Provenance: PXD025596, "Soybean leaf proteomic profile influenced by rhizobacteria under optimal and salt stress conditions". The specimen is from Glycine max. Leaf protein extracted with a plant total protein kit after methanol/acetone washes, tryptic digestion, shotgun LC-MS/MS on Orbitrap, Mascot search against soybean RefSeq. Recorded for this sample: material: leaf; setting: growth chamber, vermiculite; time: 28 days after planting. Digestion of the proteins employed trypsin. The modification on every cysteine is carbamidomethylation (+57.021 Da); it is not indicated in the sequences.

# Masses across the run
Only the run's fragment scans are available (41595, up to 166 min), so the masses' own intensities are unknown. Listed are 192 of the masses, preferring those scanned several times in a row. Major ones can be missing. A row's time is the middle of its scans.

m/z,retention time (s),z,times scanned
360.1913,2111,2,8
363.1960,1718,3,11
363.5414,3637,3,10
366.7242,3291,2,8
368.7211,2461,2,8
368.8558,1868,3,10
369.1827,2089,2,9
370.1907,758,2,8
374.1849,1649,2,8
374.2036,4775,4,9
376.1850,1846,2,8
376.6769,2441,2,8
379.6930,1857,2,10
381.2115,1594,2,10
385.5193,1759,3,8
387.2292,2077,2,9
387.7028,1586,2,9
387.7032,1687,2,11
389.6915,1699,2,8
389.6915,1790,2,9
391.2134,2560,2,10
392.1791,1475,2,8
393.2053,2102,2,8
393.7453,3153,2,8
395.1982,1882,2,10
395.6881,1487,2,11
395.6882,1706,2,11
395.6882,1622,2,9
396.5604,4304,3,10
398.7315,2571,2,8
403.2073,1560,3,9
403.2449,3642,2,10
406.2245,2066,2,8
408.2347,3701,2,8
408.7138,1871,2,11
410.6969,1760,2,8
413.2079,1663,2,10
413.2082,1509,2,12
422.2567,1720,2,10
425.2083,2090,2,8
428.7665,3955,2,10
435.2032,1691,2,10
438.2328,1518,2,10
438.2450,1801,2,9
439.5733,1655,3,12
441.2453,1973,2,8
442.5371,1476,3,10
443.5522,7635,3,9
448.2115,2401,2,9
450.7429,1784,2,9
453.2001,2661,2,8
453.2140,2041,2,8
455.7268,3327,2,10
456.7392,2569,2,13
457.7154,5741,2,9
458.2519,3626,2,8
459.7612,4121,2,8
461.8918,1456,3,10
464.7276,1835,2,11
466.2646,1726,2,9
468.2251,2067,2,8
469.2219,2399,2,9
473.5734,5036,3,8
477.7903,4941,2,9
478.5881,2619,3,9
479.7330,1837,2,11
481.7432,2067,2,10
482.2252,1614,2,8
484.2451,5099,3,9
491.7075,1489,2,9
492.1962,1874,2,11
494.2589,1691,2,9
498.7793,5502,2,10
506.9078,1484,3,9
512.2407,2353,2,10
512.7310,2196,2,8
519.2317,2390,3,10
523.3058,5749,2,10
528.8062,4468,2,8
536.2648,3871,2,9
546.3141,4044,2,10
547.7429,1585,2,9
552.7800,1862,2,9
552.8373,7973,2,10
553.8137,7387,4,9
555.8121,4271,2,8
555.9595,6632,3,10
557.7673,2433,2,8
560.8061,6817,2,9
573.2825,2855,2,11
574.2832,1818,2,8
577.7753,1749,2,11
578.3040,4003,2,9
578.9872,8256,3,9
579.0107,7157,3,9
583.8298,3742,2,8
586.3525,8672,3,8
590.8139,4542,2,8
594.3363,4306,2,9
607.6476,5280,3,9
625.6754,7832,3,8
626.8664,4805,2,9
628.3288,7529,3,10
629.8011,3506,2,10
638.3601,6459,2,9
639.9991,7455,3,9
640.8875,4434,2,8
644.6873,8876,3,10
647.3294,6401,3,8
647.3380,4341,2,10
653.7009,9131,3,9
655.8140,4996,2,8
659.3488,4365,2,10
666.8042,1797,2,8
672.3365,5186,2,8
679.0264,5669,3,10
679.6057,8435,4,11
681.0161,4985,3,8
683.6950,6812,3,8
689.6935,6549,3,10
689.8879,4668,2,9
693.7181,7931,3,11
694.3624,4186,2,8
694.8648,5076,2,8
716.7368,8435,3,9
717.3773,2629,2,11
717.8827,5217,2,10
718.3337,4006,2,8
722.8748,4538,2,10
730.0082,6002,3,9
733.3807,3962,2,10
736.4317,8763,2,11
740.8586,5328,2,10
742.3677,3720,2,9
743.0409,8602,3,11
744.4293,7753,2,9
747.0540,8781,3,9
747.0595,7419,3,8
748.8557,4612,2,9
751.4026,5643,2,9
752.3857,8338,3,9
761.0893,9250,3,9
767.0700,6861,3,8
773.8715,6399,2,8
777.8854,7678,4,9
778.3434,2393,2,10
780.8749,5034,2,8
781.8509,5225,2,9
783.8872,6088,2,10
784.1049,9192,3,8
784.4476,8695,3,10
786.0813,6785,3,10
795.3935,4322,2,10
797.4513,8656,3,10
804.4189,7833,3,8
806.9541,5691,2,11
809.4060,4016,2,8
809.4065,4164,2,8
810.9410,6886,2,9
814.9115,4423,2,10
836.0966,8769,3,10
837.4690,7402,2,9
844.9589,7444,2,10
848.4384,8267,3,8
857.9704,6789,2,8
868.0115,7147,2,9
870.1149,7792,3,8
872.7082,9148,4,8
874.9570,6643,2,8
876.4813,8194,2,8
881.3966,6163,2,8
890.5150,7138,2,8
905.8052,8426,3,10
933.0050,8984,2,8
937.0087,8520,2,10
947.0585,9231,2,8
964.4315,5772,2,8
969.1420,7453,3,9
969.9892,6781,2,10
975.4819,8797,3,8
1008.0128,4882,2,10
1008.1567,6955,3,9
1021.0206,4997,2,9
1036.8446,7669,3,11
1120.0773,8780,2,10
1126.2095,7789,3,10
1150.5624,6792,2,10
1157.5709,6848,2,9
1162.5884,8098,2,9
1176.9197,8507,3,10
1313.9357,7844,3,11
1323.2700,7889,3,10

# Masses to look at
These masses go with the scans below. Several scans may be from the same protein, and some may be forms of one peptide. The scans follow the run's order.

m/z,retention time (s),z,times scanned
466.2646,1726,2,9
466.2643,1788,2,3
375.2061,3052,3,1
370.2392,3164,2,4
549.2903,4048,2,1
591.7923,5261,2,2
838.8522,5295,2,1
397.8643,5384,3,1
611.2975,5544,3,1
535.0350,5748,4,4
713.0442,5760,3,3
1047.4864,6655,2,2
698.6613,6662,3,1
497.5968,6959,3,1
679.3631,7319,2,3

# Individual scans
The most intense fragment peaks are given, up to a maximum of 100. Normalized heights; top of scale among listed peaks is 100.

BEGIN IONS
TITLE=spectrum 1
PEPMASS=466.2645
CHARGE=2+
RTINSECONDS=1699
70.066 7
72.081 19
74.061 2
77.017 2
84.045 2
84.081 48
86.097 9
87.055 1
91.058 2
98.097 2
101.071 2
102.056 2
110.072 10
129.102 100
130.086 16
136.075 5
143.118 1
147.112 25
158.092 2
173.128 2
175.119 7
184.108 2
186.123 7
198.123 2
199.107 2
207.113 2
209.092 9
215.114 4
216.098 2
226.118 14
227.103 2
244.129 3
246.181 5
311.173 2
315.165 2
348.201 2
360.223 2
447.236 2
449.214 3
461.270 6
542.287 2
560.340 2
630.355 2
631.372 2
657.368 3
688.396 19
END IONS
Plausible peptides: {"DKGAVTNVK": "confident"}
Protein: Cysteine proteinase (LOC547893, K7MNZ5)
Explained peaks: 72.081 is Imm-V, 74.061 is Imm-T, 84.081 is Imm-K-NH3, 87.055 is Imm-N, 129.102 is y1-H2O, 130.086 is y1-NH3, 147.112 is y1, 226.118 is b2-H2O, 227.103 is b2-NH3, 244.129 is b2, 246.181 is y2, 315.165 is internal-VTN, 360.223 is y3, 461.270 is y4, 560.340 is y5, 631.372 is y6, 688.396 is y7

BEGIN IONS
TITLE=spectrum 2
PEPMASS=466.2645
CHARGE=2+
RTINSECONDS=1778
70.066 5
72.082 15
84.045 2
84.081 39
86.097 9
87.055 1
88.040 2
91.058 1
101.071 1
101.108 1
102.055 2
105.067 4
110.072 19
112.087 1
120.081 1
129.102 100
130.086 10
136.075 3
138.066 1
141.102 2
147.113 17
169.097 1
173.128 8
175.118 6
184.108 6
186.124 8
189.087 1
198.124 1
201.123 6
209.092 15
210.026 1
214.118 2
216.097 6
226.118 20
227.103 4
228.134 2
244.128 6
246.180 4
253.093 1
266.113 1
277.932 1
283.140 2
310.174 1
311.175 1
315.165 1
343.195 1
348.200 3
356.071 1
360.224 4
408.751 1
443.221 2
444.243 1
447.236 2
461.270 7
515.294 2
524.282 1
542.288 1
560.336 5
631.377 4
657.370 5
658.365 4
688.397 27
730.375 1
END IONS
The same precursor as scan 1. The peaks in common include that scan's b2, y1, y2, y3, y4, y5, y6 and y7.
Plausible peptides: {"DKGAVTNVK": "confident"}
Protein: Cysteine proteinase (LOC547893, K7MNZ5)
Explained peaks: 72.082 is Imm-V, 84.081 is Imm-K-NH3, 87.055 is Imm-N, 88.040 is a1, 101.108 is Imm-K, 129.102 is y1-H2O, 130.086 is y1-NH3, 147.113 is y1, 226.118 is b2-H2O, 227.103 is b2-NH3, 228.134 is internal-GAV, 244.128 is b2, 246.180 is y2, 283.140 is b3-H2O, 315.165 is internal-VTN, 343.195 is y3-NH3, 360.224 is y3, 408.751 is y8++, 444.243 is y4-NH3, 461.270 is y4, 560.336 is y5, 631.377 is y6, 688.397 is y7

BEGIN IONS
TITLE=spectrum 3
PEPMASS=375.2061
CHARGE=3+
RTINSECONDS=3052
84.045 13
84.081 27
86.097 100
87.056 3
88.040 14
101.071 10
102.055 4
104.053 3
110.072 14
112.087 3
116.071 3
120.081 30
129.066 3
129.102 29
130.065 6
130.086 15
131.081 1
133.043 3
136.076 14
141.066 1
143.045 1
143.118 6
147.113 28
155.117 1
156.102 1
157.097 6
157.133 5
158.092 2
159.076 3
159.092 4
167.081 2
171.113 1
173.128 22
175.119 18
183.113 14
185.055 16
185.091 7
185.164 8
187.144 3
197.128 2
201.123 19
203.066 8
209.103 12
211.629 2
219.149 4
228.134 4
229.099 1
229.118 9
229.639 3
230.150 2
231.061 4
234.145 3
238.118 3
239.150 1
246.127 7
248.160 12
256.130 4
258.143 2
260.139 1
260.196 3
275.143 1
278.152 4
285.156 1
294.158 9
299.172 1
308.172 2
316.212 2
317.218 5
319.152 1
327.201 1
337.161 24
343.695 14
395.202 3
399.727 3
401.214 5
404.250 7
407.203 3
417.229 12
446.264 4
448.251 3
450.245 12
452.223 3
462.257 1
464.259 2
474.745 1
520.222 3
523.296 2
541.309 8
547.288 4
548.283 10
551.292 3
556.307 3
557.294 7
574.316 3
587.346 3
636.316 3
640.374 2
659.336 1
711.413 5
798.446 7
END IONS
Plausible peptides: {"LDPSAVHGVTK": "fairly confident"}
Protein: Cysteine proteinase (LOC547893, K7MNZ5)
Explained peaks: 84.081 is Imm-K-NH3, 86.097 is Imm-L/I, 88.040 is Imm-D, 110.072 is Imm-H, 116.071 is y2-NH3++, 129.102 is y1-H2O, 130.086 is y1-NH3, 147.113 is y1, 201.123 is a2, 229.118 is b2, 230.150 is y2-H2O, 238.118 is internal-PSA-H2O, 248.160 is y2, 256.130 is internal-PSA, 258.143 is internal-SAV, 294.158 is internal-VHG, 299.172 is y9+++, 308.172 is internal-AVH, 395.202 is internal-SAVH, 399.727 is y8++, 404.250 is y4, 448.251 is y9++, 523.296 is y5-H2O, 541.309 is y5, 640.374 is y6, 711.413 is y7, 798.446 is y8
Likely interfering peptide: AHQLVQEGLK, 3+, precursor 374.88. Ions: 209.103 is b2, 260.196 is y2, 317.218 is y3, 337.161 is b3, 450.245 is b4, 574.316 is y5

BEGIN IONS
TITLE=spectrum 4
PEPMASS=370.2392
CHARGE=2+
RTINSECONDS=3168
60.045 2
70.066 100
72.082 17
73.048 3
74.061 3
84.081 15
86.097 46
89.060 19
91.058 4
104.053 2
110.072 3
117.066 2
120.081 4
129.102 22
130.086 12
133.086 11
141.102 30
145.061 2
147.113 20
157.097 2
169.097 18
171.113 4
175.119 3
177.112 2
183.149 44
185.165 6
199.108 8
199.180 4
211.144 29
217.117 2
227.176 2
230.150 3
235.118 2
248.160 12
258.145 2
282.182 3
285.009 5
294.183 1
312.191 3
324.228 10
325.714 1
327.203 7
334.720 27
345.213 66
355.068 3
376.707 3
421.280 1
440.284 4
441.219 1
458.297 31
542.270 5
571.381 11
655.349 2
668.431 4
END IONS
Plausible peptides: {"APILPTK": "confident"}
Protein: Cysteine proteinase (LOC547893, K7MNZ5)
Explained peaks: 70.066 is Imm-P, 74.061 is Imm-T, 84.081 is Imm-K-NH3, 86.097 is Imm-L/I, 129.102 is y1-H2O, 130.086 is y1-NH3, 141.102 is a2, 147.113 is y1, 169.097 is b2, 171.113 is internal-PT-CO, 183.149 is internal-PI-CO, 199.108 is internal-PT, 199.180 is internal-IL-CO, 211.144 is internal-PI, 227.176 is internal-IL, 230.150 is y2-H2O, 248.160 is y2, 282.182 is b3, 294.183 is internal-LPT-H2O, 312.191 is internal-LPT, 324.228 is internal-PIL, 325.714 is y6-H2O++, 327.203 is y3-H2O, 334.720 is y6++, 345.213 is y3, 421.280 is internal-PILP, 440.284 is y4-H2O, 458.297 is y4, 571.381 is y5, 668.431 is y6

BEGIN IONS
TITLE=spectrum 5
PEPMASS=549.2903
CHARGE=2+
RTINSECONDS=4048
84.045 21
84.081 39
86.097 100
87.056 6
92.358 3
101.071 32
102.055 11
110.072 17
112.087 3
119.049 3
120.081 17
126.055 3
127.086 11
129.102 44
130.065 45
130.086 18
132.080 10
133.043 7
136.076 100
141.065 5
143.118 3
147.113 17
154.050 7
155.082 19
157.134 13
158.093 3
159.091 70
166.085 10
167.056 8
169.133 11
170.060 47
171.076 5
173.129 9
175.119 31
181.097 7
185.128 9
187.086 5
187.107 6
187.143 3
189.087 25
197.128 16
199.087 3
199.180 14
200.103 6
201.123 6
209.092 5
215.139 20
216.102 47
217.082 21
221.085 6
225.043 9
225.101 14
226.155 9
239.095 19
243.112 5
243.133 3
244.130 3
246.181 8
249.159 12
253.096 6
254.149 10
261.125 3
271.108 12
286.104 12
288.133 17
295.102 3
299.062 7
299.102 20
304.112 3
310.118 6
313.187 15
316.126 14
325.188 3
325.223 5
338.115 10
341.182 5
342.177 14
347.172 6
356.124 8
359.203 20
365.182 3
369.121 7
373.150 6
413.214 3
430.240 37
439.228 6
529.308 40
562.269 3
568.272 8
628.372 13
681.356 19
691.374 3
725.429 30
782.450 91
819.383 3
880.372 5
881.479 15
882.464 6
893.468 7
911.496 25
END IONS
Plausible peptides: {"WEGPVVAPSR": "confident"}
Protein: Sulfite reductase [ferredoxin], chloroplastic (SIR, I1LIJ6)
Explained peaks: 84.045 is Imm-E-H2O, 102.055 is Imm-E, 112.087 is Imm-R-NH3, 158.093 is y1-NH3, 159.091 is Imm-W, 175.119 is y1, 254.149 is internal-GPV, 288.133 is a2, 316.126 is b2, 342.177 is y3-NH3, 359.203 is y3, 373.150 is b3, 413.214 is y4-NH3, 430.240 is y4, 529.308 is y5, 628.372 is y6, 725.429 is y7, 782.450 is y8, 911.496 is y9

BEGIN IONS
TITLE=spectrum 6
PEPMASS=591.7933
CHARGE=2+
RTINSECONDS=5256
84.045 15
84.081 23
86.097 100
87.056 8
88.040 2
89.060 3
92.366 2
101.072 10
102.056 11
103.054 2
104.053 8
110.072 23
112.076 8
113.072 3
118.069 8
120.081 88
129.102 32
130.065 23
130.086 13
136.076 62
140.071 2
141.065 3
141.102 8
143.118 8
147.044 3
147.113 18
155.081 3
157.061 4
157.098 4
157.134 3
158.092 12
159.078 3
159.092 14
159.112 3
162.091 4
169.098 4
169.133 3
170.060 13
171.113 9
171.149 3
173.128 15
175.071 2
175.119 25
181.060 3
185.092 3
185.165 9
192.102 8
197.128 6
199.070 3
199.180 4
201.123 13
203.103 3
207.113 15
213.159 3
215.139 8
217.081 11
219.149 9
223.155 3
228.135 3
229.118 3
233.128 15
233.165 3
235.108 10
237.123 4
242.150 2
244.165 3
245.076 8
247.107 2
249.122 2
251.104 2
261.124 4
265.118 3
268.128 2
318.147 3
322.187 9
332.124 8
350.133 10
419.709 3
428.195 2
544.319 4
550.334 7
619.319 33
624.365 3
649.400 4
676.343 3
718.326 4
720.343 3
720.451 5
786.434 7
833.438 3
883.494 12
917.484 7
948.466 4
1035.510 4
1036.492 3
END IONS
Plausible peptides: {"FSDLTPAEFR": "confident"}
Protein: Cysteine proteinase (LOC547893, K7MNZ5)
Explained peaks: 84.045 is Imm-E-H2O, 86.097 is Imm-L/I, 88.040 is Imm-D, 102.056 is Imm-E, 120.081 is Imm-F, 158.092 is y1-NH3, 175.119 is y1, 207.113 is a2, 235.108 is b2, 322.187 is y2, 332.124 is b3-H2O, 350.133 is b3, 619.319 is y5, 1035.510 is y9

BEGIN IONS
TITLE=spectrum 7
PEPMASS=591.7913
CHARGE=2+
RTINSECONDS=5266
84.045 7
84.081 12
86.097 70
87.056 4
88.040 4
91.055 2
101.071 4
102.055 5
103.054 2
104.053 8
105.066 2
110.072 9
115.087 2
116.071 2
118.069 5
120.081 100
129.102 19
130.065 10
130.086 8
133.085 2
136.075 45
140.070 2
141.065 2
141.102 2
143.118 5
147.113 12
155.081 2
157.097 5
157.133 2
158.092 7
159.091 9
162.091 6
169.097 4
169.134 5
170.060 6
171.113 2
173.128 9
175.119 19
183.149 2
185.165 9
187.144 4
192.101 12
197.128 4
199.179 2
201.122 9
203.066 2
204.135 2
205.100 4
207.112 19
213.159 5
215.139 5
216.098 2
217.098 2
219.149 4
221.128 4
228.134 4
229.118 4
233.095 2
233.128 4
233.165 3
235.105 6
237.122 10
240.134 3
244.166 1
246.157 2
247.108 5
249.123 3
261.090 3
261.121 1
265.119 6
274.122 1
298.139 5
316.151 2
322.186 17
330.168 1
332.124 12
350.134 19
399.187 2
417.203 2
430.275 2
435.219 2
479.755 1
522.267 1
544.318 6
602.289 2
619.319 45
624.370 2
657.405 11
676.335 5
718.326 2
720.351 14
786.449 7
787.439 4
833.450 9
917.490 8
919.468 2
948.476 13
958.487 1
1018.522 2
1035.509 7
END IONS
Same precursor as scan 6 and at about the same time. Shared peaks include scan 6's b2, b3, y1, y2, y5 and y9.
Plausible peptides: {"FSDLTPAEFR": "confident"}
Protein: Cysteine proteinase (LOC547893, K7MNZ5)
Explained peaks: 84.045 is Imm-E-H2O, 86.097 is Imm-L/I, 88.040 is Imm-D, 102.055 is Imm-E, 120.081 is Imm-F, 141.102 is internal-PA-CO, 158.092 is y1-NH3, 169.097 is internal-PA, 175.119 is y1, 187.144 is internal-LT-CO, 197.128 is internal-LT-H2O, 201.122 is internal-DL-CO, 203.066 is internal-SD, 207.112 is a2, 215.139 is internal-LT, 217.098 is b2-H2O, 229.118 is internal-DL, 235.105 is b2, 298.139 is internal-PAE, 316.151 is internal-SDL, 322.186 is y2, 332.124 is b3-H2O, 350.134 is b3, 399.187 is internal-TPAE, 522.267 is y4, 602.289 is y5-NH3, 619.319 is y5, 833.450 is y7, 948.476 is y8, 1035.509 is y9

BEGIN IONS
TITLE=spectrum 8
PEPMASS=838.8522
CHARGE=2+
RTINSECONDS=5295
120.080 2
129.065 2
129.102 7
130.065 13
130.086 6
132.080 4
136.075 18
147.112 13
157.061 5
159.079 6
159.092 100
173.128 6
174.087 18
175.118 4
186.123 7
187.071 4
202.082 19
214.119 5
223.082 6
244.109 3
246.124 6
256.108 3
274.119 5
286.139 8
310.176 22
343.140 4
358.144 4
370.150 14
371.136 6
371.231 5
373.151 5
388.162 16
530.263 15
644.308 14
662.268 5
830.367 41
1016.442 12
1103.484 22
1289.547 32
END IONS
Plausible peptides: {"NSWGESWGENGYYK": "confident"}
Protein: Cysteine proteinase (LOC547893, K7MNZ5)
Explained peaks: 129.102 is y1-H2O, 130.086 is y1-NH3, 136.075 is Imm-Y, 147.112 is y1, 159.092 is Imm-W, 174.087 is a2, 187.071 is internal-GE, 202.082 is b2, 244.109 is internal-WG, 246.124 is internal-SW-CO, 256.108 is internal-SW-H2O, 274.119 is internal-SW, 310.176 is y2, 370.150 is b3-H2O, 371.136 is b3-NH3, 373.151 is internal-WGE, 388.162 is b3, 530.263 is y4, 644.308 is y5, 830.367 is y7, 1016.442 is y8, 1103.484 is y9, 1289.547 is y11

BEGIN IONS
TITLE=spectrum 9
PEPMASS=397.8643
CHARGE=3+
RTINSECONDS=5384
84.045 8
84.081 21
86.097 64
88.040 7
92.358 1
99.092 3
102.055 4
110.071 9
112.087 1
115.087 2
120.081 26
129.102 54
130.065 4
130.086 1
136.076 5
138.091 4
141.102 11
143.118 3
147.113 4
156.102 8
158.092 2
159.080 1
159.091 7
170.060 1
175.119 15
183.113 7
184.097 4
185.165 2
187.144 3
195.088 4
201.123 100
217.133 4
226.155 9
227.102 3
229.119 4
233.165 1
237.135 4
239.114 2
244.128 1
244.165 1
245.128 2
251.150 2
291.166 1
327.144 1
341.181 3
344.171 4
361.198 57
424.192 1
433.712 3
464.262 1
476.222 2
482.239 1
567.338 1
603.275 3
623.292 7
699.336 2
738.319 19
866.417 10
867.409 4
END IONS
Plausible peptides: {"DLPKDFDWR": "confident"}
Protein: Cysteine proteinase (LOC547893, K7MNZ5)
Explained peaks: 84.081 is Imm-K-NH3, 86.097 is Imm-L/I, 88.040 is a1, 112.087 is Imm-R-NH3, 120.081 is Imm-F, 158.092 is y1-NH3, 159.091 is Imm-W, 175.119 is y1, 201.123 is a2, 226.155 is internal-PK, 229.119 is b2, 244.128 is internal-KD, 341.181 is internal-PKD, 344.171 is y2-NH3, 361.198 is y2, 433.712 is y6++, 476.222 is y3, 482.239 is y7++, 603.275 is internal-PKDFD, 623.292 is y4, 699.336 is b6-NH3, 738.319 is y5, 866.417 is y6

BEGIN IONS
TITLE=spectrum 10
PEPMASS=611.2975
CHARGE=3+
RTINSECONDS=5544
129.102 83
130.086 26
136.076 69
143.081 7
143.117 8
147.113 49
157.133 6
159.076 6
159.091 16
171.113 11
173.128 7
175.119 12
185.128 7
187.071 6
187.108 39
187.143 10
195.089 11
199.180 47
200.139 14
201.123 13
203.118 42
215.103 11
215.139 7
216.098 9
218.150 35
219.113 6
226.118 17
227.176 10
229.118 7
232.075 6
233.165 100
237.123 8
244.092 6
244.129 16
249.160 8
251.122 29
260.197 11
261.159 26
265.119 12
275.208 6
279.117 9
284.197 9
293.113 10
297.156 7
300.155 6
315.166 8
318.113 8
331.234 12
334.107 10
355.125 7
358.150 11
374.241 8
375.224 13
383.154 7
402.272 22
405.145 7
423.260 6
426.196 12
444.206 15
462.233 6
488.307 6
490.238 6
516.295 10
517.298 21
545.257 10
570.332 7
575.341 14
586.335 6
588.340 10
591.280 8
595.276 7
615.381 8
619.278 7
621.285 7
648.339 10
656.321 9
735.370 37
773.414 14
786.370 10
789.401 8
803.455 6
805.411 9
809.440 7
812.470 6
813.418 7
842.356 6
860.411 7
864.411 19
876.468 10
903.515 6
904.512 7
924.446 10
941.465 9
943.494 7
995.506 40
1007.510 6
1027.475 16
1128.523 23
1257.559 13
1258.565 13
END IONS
Plausible peptides: {"LFADKETYESMDALAK": "confident"}
Protein: Sulfite reductase [ferredoxin], chloroplastic (SIR, I1LIJ6)
Explained peaks: 129.102 is y1-H2O, 130.086 is y1-NH3, 136.076 is Imm-Y, 147.113 is y1, 200.139 is y2-H2O, 201.123 is y2-NH3, 218.150 is y2, 233.165 is a2, 261.159 is b2, 300.155 is internal-DAL, 315.166 is internal-ADK, 318.113 is internal-MDA, 331.234 is y3, 334.107 is internal-SMD, 402.272 is y4, 405.145 is internal-SMDA, 444.206 is internal-ADKE, 462.233 is internal-FADK, 517.298 is y5, 648.339 is y6, 735.370 is y7, 786.370 is y14++, 805.411 is b7, 864.411 is y8, 1027.475 is y9, 1128.523 is y10, 1257.559 is y11, 1258.565 is y11 isotope
Likely interfering peptide: LIGEAYSIIDK, 2+, precursor 611.34. Ions: 227.176 is b2, 284.197 is b3, 375.224 is y3, 488.307 is y4, 575.341 is y5, 809.440 is y7, 995.506 is y9

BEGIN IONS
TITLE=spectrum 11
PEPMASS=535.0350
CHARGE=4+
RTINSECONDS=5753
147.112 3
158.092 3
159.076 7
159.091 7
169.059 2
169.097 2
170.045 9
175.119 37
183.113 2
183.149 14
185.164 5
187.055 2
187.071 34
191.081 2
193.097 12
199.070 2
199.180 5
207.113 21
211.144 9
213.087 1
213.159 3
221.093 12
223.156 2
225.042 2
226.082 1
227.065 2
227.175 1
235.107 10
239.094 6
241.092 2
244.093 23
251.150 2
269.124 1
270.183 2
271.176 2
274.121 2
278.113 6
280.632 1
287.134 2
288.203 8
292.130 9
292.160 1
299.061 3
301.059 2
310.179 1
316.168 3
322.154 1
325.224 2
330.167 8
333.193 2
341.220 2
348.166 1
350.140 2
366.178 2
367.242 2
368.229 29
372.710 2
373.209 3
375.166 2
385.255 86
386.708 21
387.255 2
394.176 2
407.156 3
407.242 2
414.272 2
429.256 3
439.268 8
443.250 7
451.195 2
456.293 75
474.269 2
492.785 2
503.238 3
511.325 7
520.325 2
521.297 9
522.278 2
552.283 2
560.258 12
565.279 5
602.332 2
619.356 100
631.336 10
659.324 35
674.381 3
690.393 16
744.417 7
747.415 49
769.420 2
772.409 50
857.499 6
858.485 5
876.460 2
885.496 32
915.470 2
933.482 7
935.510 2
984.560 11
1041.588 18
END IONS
Plausible peptides: {"HLDHGVLLVGYGEGAYAPIR": "tentative", "HLDHGVLIVGYGEGAYAPIR": "tentative"}
The sequence fits with Ile and with Leu.
Protein: Cysteine proteinase (LOC547893, K7MNZ5)
Explained peaks under the best match: 158.092 is y1-NH3, 159.076 is internal-GE-CO, 169.059 is internal-GE-H2O, 169.097 is internal-AP, 175.119 is y1, 183.149 is internal-PI-CO, 185.164 is internal-VL-CO, 187.071 is internal-GE, 193.097 is internal-GY-CO, 199.180 is internal-LL-CO, 207.113 is internal-AY-CO, 211.144 is internal-PI, 213.159 is internal-VL, 221.093 is internal-GY, 223.156 is a2, 226.082 is internal-GEG-H2O, 227.175 is internal-LL, 235.107 is internal-AY, 244.093 is internal-GEG, 251.150 is b2, 270.183 is internal-GVL, 271.176 is y2-NH3, 278.113 is internal-GYG, 280.632 is b5++, 288.203 is y2, 292.130 is internal-GAY, 310.179 is y5++, 330.167 is b6++, 348.166 is b3-H2O, 366.178 is b3, 367.242 is y3-H2O, 368.229 is y3-NH3, 385.255 is y3, 386.708 is b7++, 407.156 is internal-GYGE, 407.242 is internal-HGVL, 439.268 is y4-NH3, 443.250 is b8++, 456.293 is y4, 492.785 is b9++, 503.238 is b4, 521.297 is b10++, 560.258 is b5, 602.332 is y5-NH3, 619.356 is y5, 631.336 is b12++, 659.324 is b6, 690.393 is y6, 744.417 is a7, 747.415 is y7, 772.409 is b7, 857.499 is a8, 876.460 is y8, 885.496 is b8, 915.470 is y9-H2O, 933.482 is y9, 984.560 is b9, 1041.588 is b10

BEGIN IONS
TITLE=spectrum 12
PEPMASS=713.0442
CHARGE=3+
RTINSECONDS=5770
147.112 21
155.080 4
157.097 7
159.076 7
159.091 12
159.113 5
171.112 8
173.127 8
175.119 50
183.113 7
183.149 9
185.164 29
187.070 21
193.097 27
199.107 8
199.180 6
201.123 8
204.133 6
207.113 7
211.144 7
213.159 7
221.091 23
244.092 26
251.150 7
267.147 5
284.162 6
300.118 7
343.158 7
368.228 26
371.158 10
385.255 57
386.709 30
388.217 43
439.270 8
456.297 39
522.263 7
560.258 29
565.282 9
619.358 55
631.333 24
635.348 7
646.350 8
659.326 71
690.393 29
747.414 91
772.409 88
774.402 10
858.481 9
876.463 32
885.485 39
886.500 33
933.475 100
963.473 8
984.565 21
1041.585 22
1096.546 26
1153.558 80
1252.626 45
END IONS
Plausible peptides: {"HLDHGVLLVGYGEGAYAPIR": "tentative", "HLDHGVLIVGYGEGAYAPIR": "tentative"}
The sequence fits with Ile and with Leu.
Protein: Cysteine proteinase (LOC547893, K7MNZ5)
Explained peaks under the best match: 157.097 is internal-GV, 159.076 is internal-GE-CO, 175.119 is y1, 183.149 is internal-PI-CO, 185.164 is internal-VL-CO, 187.070 is internal-GE, 193.097 is internal-GY-CO, 211.144 is internal-PI, 213.159 is internal-VL, 221.091 is internal-GY, 244.092 is internal-GEG, 251.150 is b2, 368.228 is y3-NH3, 385.255 is y3, 386.709 is b7++, 439.270 is y4-NH3, 456.297 is y4, 560.258 is b5, 619.358 is y5, 631.333 is b12++, 659.326 is b6, 690.393 is y6, 747.414 is y7, 772.409 is b7, 876.463 is y8, 885.485 is b8, 933.475 is y9, 984.565 is b9, 1041.585 is b10, 1096.546 is y10, 1153.558 is y11, 1252.626 is y12

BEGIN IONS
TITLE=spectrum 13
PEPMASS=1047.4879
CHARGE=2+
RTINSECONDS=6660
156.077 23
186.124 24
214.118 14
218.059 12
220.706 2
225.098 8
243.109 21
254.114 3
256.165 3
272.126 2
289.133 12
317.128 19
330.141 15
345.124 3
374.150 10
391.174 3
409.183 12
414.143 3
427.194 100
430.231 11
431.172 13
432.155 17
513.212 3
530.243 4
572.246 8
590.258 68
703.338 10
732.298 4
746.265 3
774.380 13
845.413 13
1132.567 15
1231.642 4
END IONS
Plausible peptides: {"NVCGVDSMVSTVAAIYPSSH": "confident"}
Protein: Cysteine proteinase (LOC547893, K7MNZ5)
Explained peaks: 156.077 is y1, 186.124 is a2, 214.118 is b2, 218.059 is internal-CG, 225.098 is y2-H2O, 243.109 is y2, 256.165 is internal-AAI, 272.126 is internal-GVD, 317.128 is internal-VCG, 330.141 is y3, 374.150 is b3, 409.183 is y4-H2O, 414.143 is b4-NH3, 427.194 is y4, 431.172 is b4, 432.155 is internal-CGVD, 513.212 is b5-NH3, 530.243 is b5, 572.246 is y5-H2O, 590.258 is y5, 703.338 is y6, 732.298 is b7, 774.380 is y7, 845.413 is y8, 1132.567 is y11, 1231.642 is y12

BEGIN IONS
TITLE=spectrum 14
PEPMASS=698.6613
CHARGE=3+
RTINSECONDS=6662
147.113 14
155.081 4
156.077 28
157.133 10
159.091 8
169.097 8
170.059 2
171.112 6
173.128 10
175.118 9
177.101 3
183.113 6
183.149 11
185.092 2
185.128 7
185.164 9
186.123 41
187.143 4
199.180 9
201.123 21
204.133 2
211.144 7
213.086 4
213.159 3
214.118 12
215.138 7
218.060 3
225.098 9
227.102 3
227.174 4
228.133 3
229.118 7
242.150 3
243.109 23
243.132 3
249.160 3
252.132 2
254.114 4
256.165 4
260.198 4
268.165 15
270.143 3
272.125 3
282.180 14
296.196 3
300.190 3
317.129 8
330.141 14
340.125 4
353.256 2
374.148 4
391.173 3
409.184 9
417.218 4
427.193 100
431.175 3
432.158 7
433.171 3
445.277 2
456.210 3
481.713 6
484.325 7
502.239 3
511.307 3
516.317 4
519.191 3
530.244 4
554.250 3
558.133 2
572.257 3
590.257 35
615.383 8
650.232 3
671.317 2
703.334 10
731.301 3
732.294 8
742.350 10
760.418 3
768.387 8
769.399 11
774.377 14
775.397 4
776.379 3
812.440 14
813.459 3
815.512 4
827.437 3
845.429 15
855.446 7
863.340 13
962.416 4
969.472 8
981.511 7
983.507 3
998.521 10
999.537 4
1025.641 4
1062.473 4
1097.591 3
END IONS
The same neutral mass as scan 13, at another charge and at about the same time. The peaks in common include scan 13's y1, y2, y3, y4, y5, y6, y7 and y8.
Plausible peptides: {"NVCGVDSMVSTVAAIYPSSH": "confident"}
Protein: Cysteine proteinase (LOC547893, K7MNZ5)
Explained peaks: 156.077 is y1, 157.133 is internal-AI-CO, 171.112 is internal-VA, 173.128 is internal-TV-CO, 183.113 is internal-TV-H2O, 185.092 is internal-PS, 185.128 is internal-AI, 186.123 is a2, 201.123 is internal-TV, 214.118 is b2, 218.060 is internal-CG, 225.098 is y2-H2O, 242.150 is internal-VAA, 243.109 is y2, 256.165 is internal-AAI, 272.125 is internal-GVD, 317.129 is internal-VCG, 330.141 is y3, 374.148 is b3, 409.184 is y4-H2O, 427.193 is y4, 431.175 is b4, 432.158 is internal-CGVD, 530.244 is b5, 572.257 is y5-H2O, 590.257 is y5, 703.334 is y6, 732.294 is b7, 774.377 is y7, 845.429 is y8, 863.340 is b8, 962.416 is b9

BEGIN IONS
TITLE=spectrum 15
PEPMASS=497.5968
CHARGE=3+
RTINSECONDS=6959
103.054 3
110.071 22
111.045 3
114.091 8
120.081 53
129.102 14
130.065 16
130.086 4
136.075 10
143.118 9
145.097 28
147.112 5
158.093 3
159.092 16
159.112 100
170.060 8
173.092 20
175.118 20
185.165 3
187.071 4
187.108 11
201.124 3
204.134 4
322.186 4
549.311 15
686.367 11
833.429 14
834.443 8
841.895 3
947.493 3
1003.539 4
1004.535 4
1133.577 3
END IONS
Plausible peptides: {"SVTAEGIFHNIFR": "confident"}
Protein: Acyl-activating enzyme 1, peroxisomal (LOC100805943, I1LG54)
Explained peaks: 110.071 is Imm-H, 120.081 is Imm-F, 145.097 is internal-TA-CO, 158.093 is y1-NH3, 159.112 is a2, 173.092 is internal-TA, 175.118 is y1, 187.071 is internal-EG, 187.108 is b2, 322.186 is y2, 549.311 is y4, 686.367 is y5, 833.429 is y6, 1003.539 is y8, 1004.535 is y8 isotope

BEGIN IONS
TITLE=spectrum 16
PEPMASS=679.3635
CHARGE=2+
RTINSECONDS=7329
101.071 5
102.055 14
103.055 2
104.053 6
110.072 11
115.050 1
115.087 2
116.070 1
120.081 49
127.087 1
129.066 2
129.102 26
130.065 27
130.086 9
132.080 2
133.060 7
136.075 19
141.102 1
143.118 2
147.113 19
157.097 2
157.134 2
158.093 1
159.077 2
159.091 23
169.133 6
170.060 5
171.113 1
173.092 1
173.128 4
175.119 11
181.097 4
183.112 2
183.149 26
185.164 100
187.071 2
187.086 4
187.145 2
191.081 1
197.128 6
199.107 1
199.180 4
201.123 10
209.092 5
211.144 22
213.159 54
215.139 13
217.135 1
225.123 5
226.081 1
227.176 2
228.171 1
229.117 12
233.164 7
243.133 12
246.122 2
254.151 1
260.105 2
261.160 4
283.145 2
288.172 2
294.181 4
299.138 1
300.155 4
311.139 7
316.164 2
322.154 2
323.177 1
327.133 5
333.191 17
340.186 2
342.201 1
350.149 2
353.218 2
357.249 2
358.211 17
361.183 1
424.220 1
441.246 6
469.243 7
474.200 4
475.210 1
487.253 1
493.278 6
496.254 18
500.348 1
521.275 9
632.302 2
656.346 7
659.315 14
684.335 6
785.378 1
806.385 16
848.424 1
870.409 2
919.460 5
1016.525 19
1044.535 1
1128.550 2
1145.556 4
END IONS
Plausible peptides: {"VLEPLFYYWK": "confident"}
Protein: Sulfite reductase [ferredoxin], chloroplastic (SIR, I1LIJ6)
Explained peaks: 102.055 is Imm-E, 120.081 is Imm-F, 129.102 is y1-H2O, 130.086 is y1-NH3, 136.075 is Imm-Y, 147.113 is y1, 159.091 is Imm-W, 183.149 is internal-PL-CO, 185.164 is a2, 211.144 is internal-PL, 213.159 is b2, 215.139 is internal-LE-CO, 225.123 is internal-LE-H2O, 233.164 is internal-LF-CO, 243.133 is internal-LE, 261.160 is internal-LF, 283.145 is internal-FY-CO, 299.138 is internal-YY-CO, 311.139 is internal-FY, 316.164 is y2-NH3, 322.154 is internal-YW-CO, 327.133 is internal-YY, 333.191 is y2, 340.186 is internal-LEP, 342.201 is b3, 350.149 is internal-YW, 358.211 is internal-PLF, 424.220 is internal-LFY, 474.200 is internal-FYY, 487.253 is internal-EPLF, 496.254 is y3, 521.275 is internal-PLFY, 659.315 is y4, 684.335 is internal-PLFYY, 806.385 is y5, 1016.525 is y7, 1145.556 is y8

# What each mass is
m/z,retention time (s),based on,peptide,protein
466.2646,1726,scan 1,DKGAVTNVK,Cysteine proteinase (K7MNZ5)
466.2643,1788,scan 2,DKGAVTNVK,Cysteine proteinase (K7MNZ5)
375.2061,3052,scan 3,LDPSAVHGVTK,Cysteine proteinase (K7MNZ5)
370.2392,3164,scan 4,APILPTK,Cysteine proteinase (K7MNZ5)
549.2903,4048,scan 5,WEGPVVAPSR,SIR
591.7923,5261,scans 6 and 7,FSDLTPAEFR,Cysteine proteinase (K7MNZ5)
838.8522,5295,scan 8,NSWGESWGENGYYK,Cysteine proteinase (K7MNZ5)
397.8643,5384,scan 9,DLPKDFDWR,Cysteine proteinase (K7MNZ5)
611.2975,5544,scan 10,LFADKETYESMDALAK,SIR
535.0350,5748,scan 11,HLDHGVLLVGYGEGAYAPIR (I or L uncertain),Cysteine proteinase (K7MNZ5)
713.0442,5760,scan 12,HLDHGVLLVGYGEGAYAPIR (I or L uncertain),Cysteine proteinase (K7MNZ5)
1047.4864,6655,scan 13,NVCGVDSMVSTVAAIYPSSH,Cysteine proteinase (K7MNZ5)
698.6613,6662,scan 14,NVCGVDSMVSTVAAIYPSSH,Cysteine proteinase (K7MNZ5)
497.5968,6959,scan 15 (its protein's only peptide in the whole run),SVTAEGIFHNIFR,"Acyl-activating enzyme 1, peroxisomal (I1LG54) (rests on one peptide)"
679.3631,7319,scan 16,VLEPLFYYWK,SIR

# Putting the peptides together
- Scans 1, 2, 3, 4, 6, 7, 8, 9, 11, 12, 13 and 14: 8 peptides of Cysteine proteinase (LOC547893, K7MNZ5). These scans cover residues 93-113, 131-155, 302-321, 332-345 and 351-370 of its 370 residues.
- Scans 5, 10 and 16: 3 peptides of Sulfite reductase [ferredoxin], chloroplastic (SIR, I1LIJ6). These scans cover residues 594-603, 631-640 and 645-660 of its 687 residues.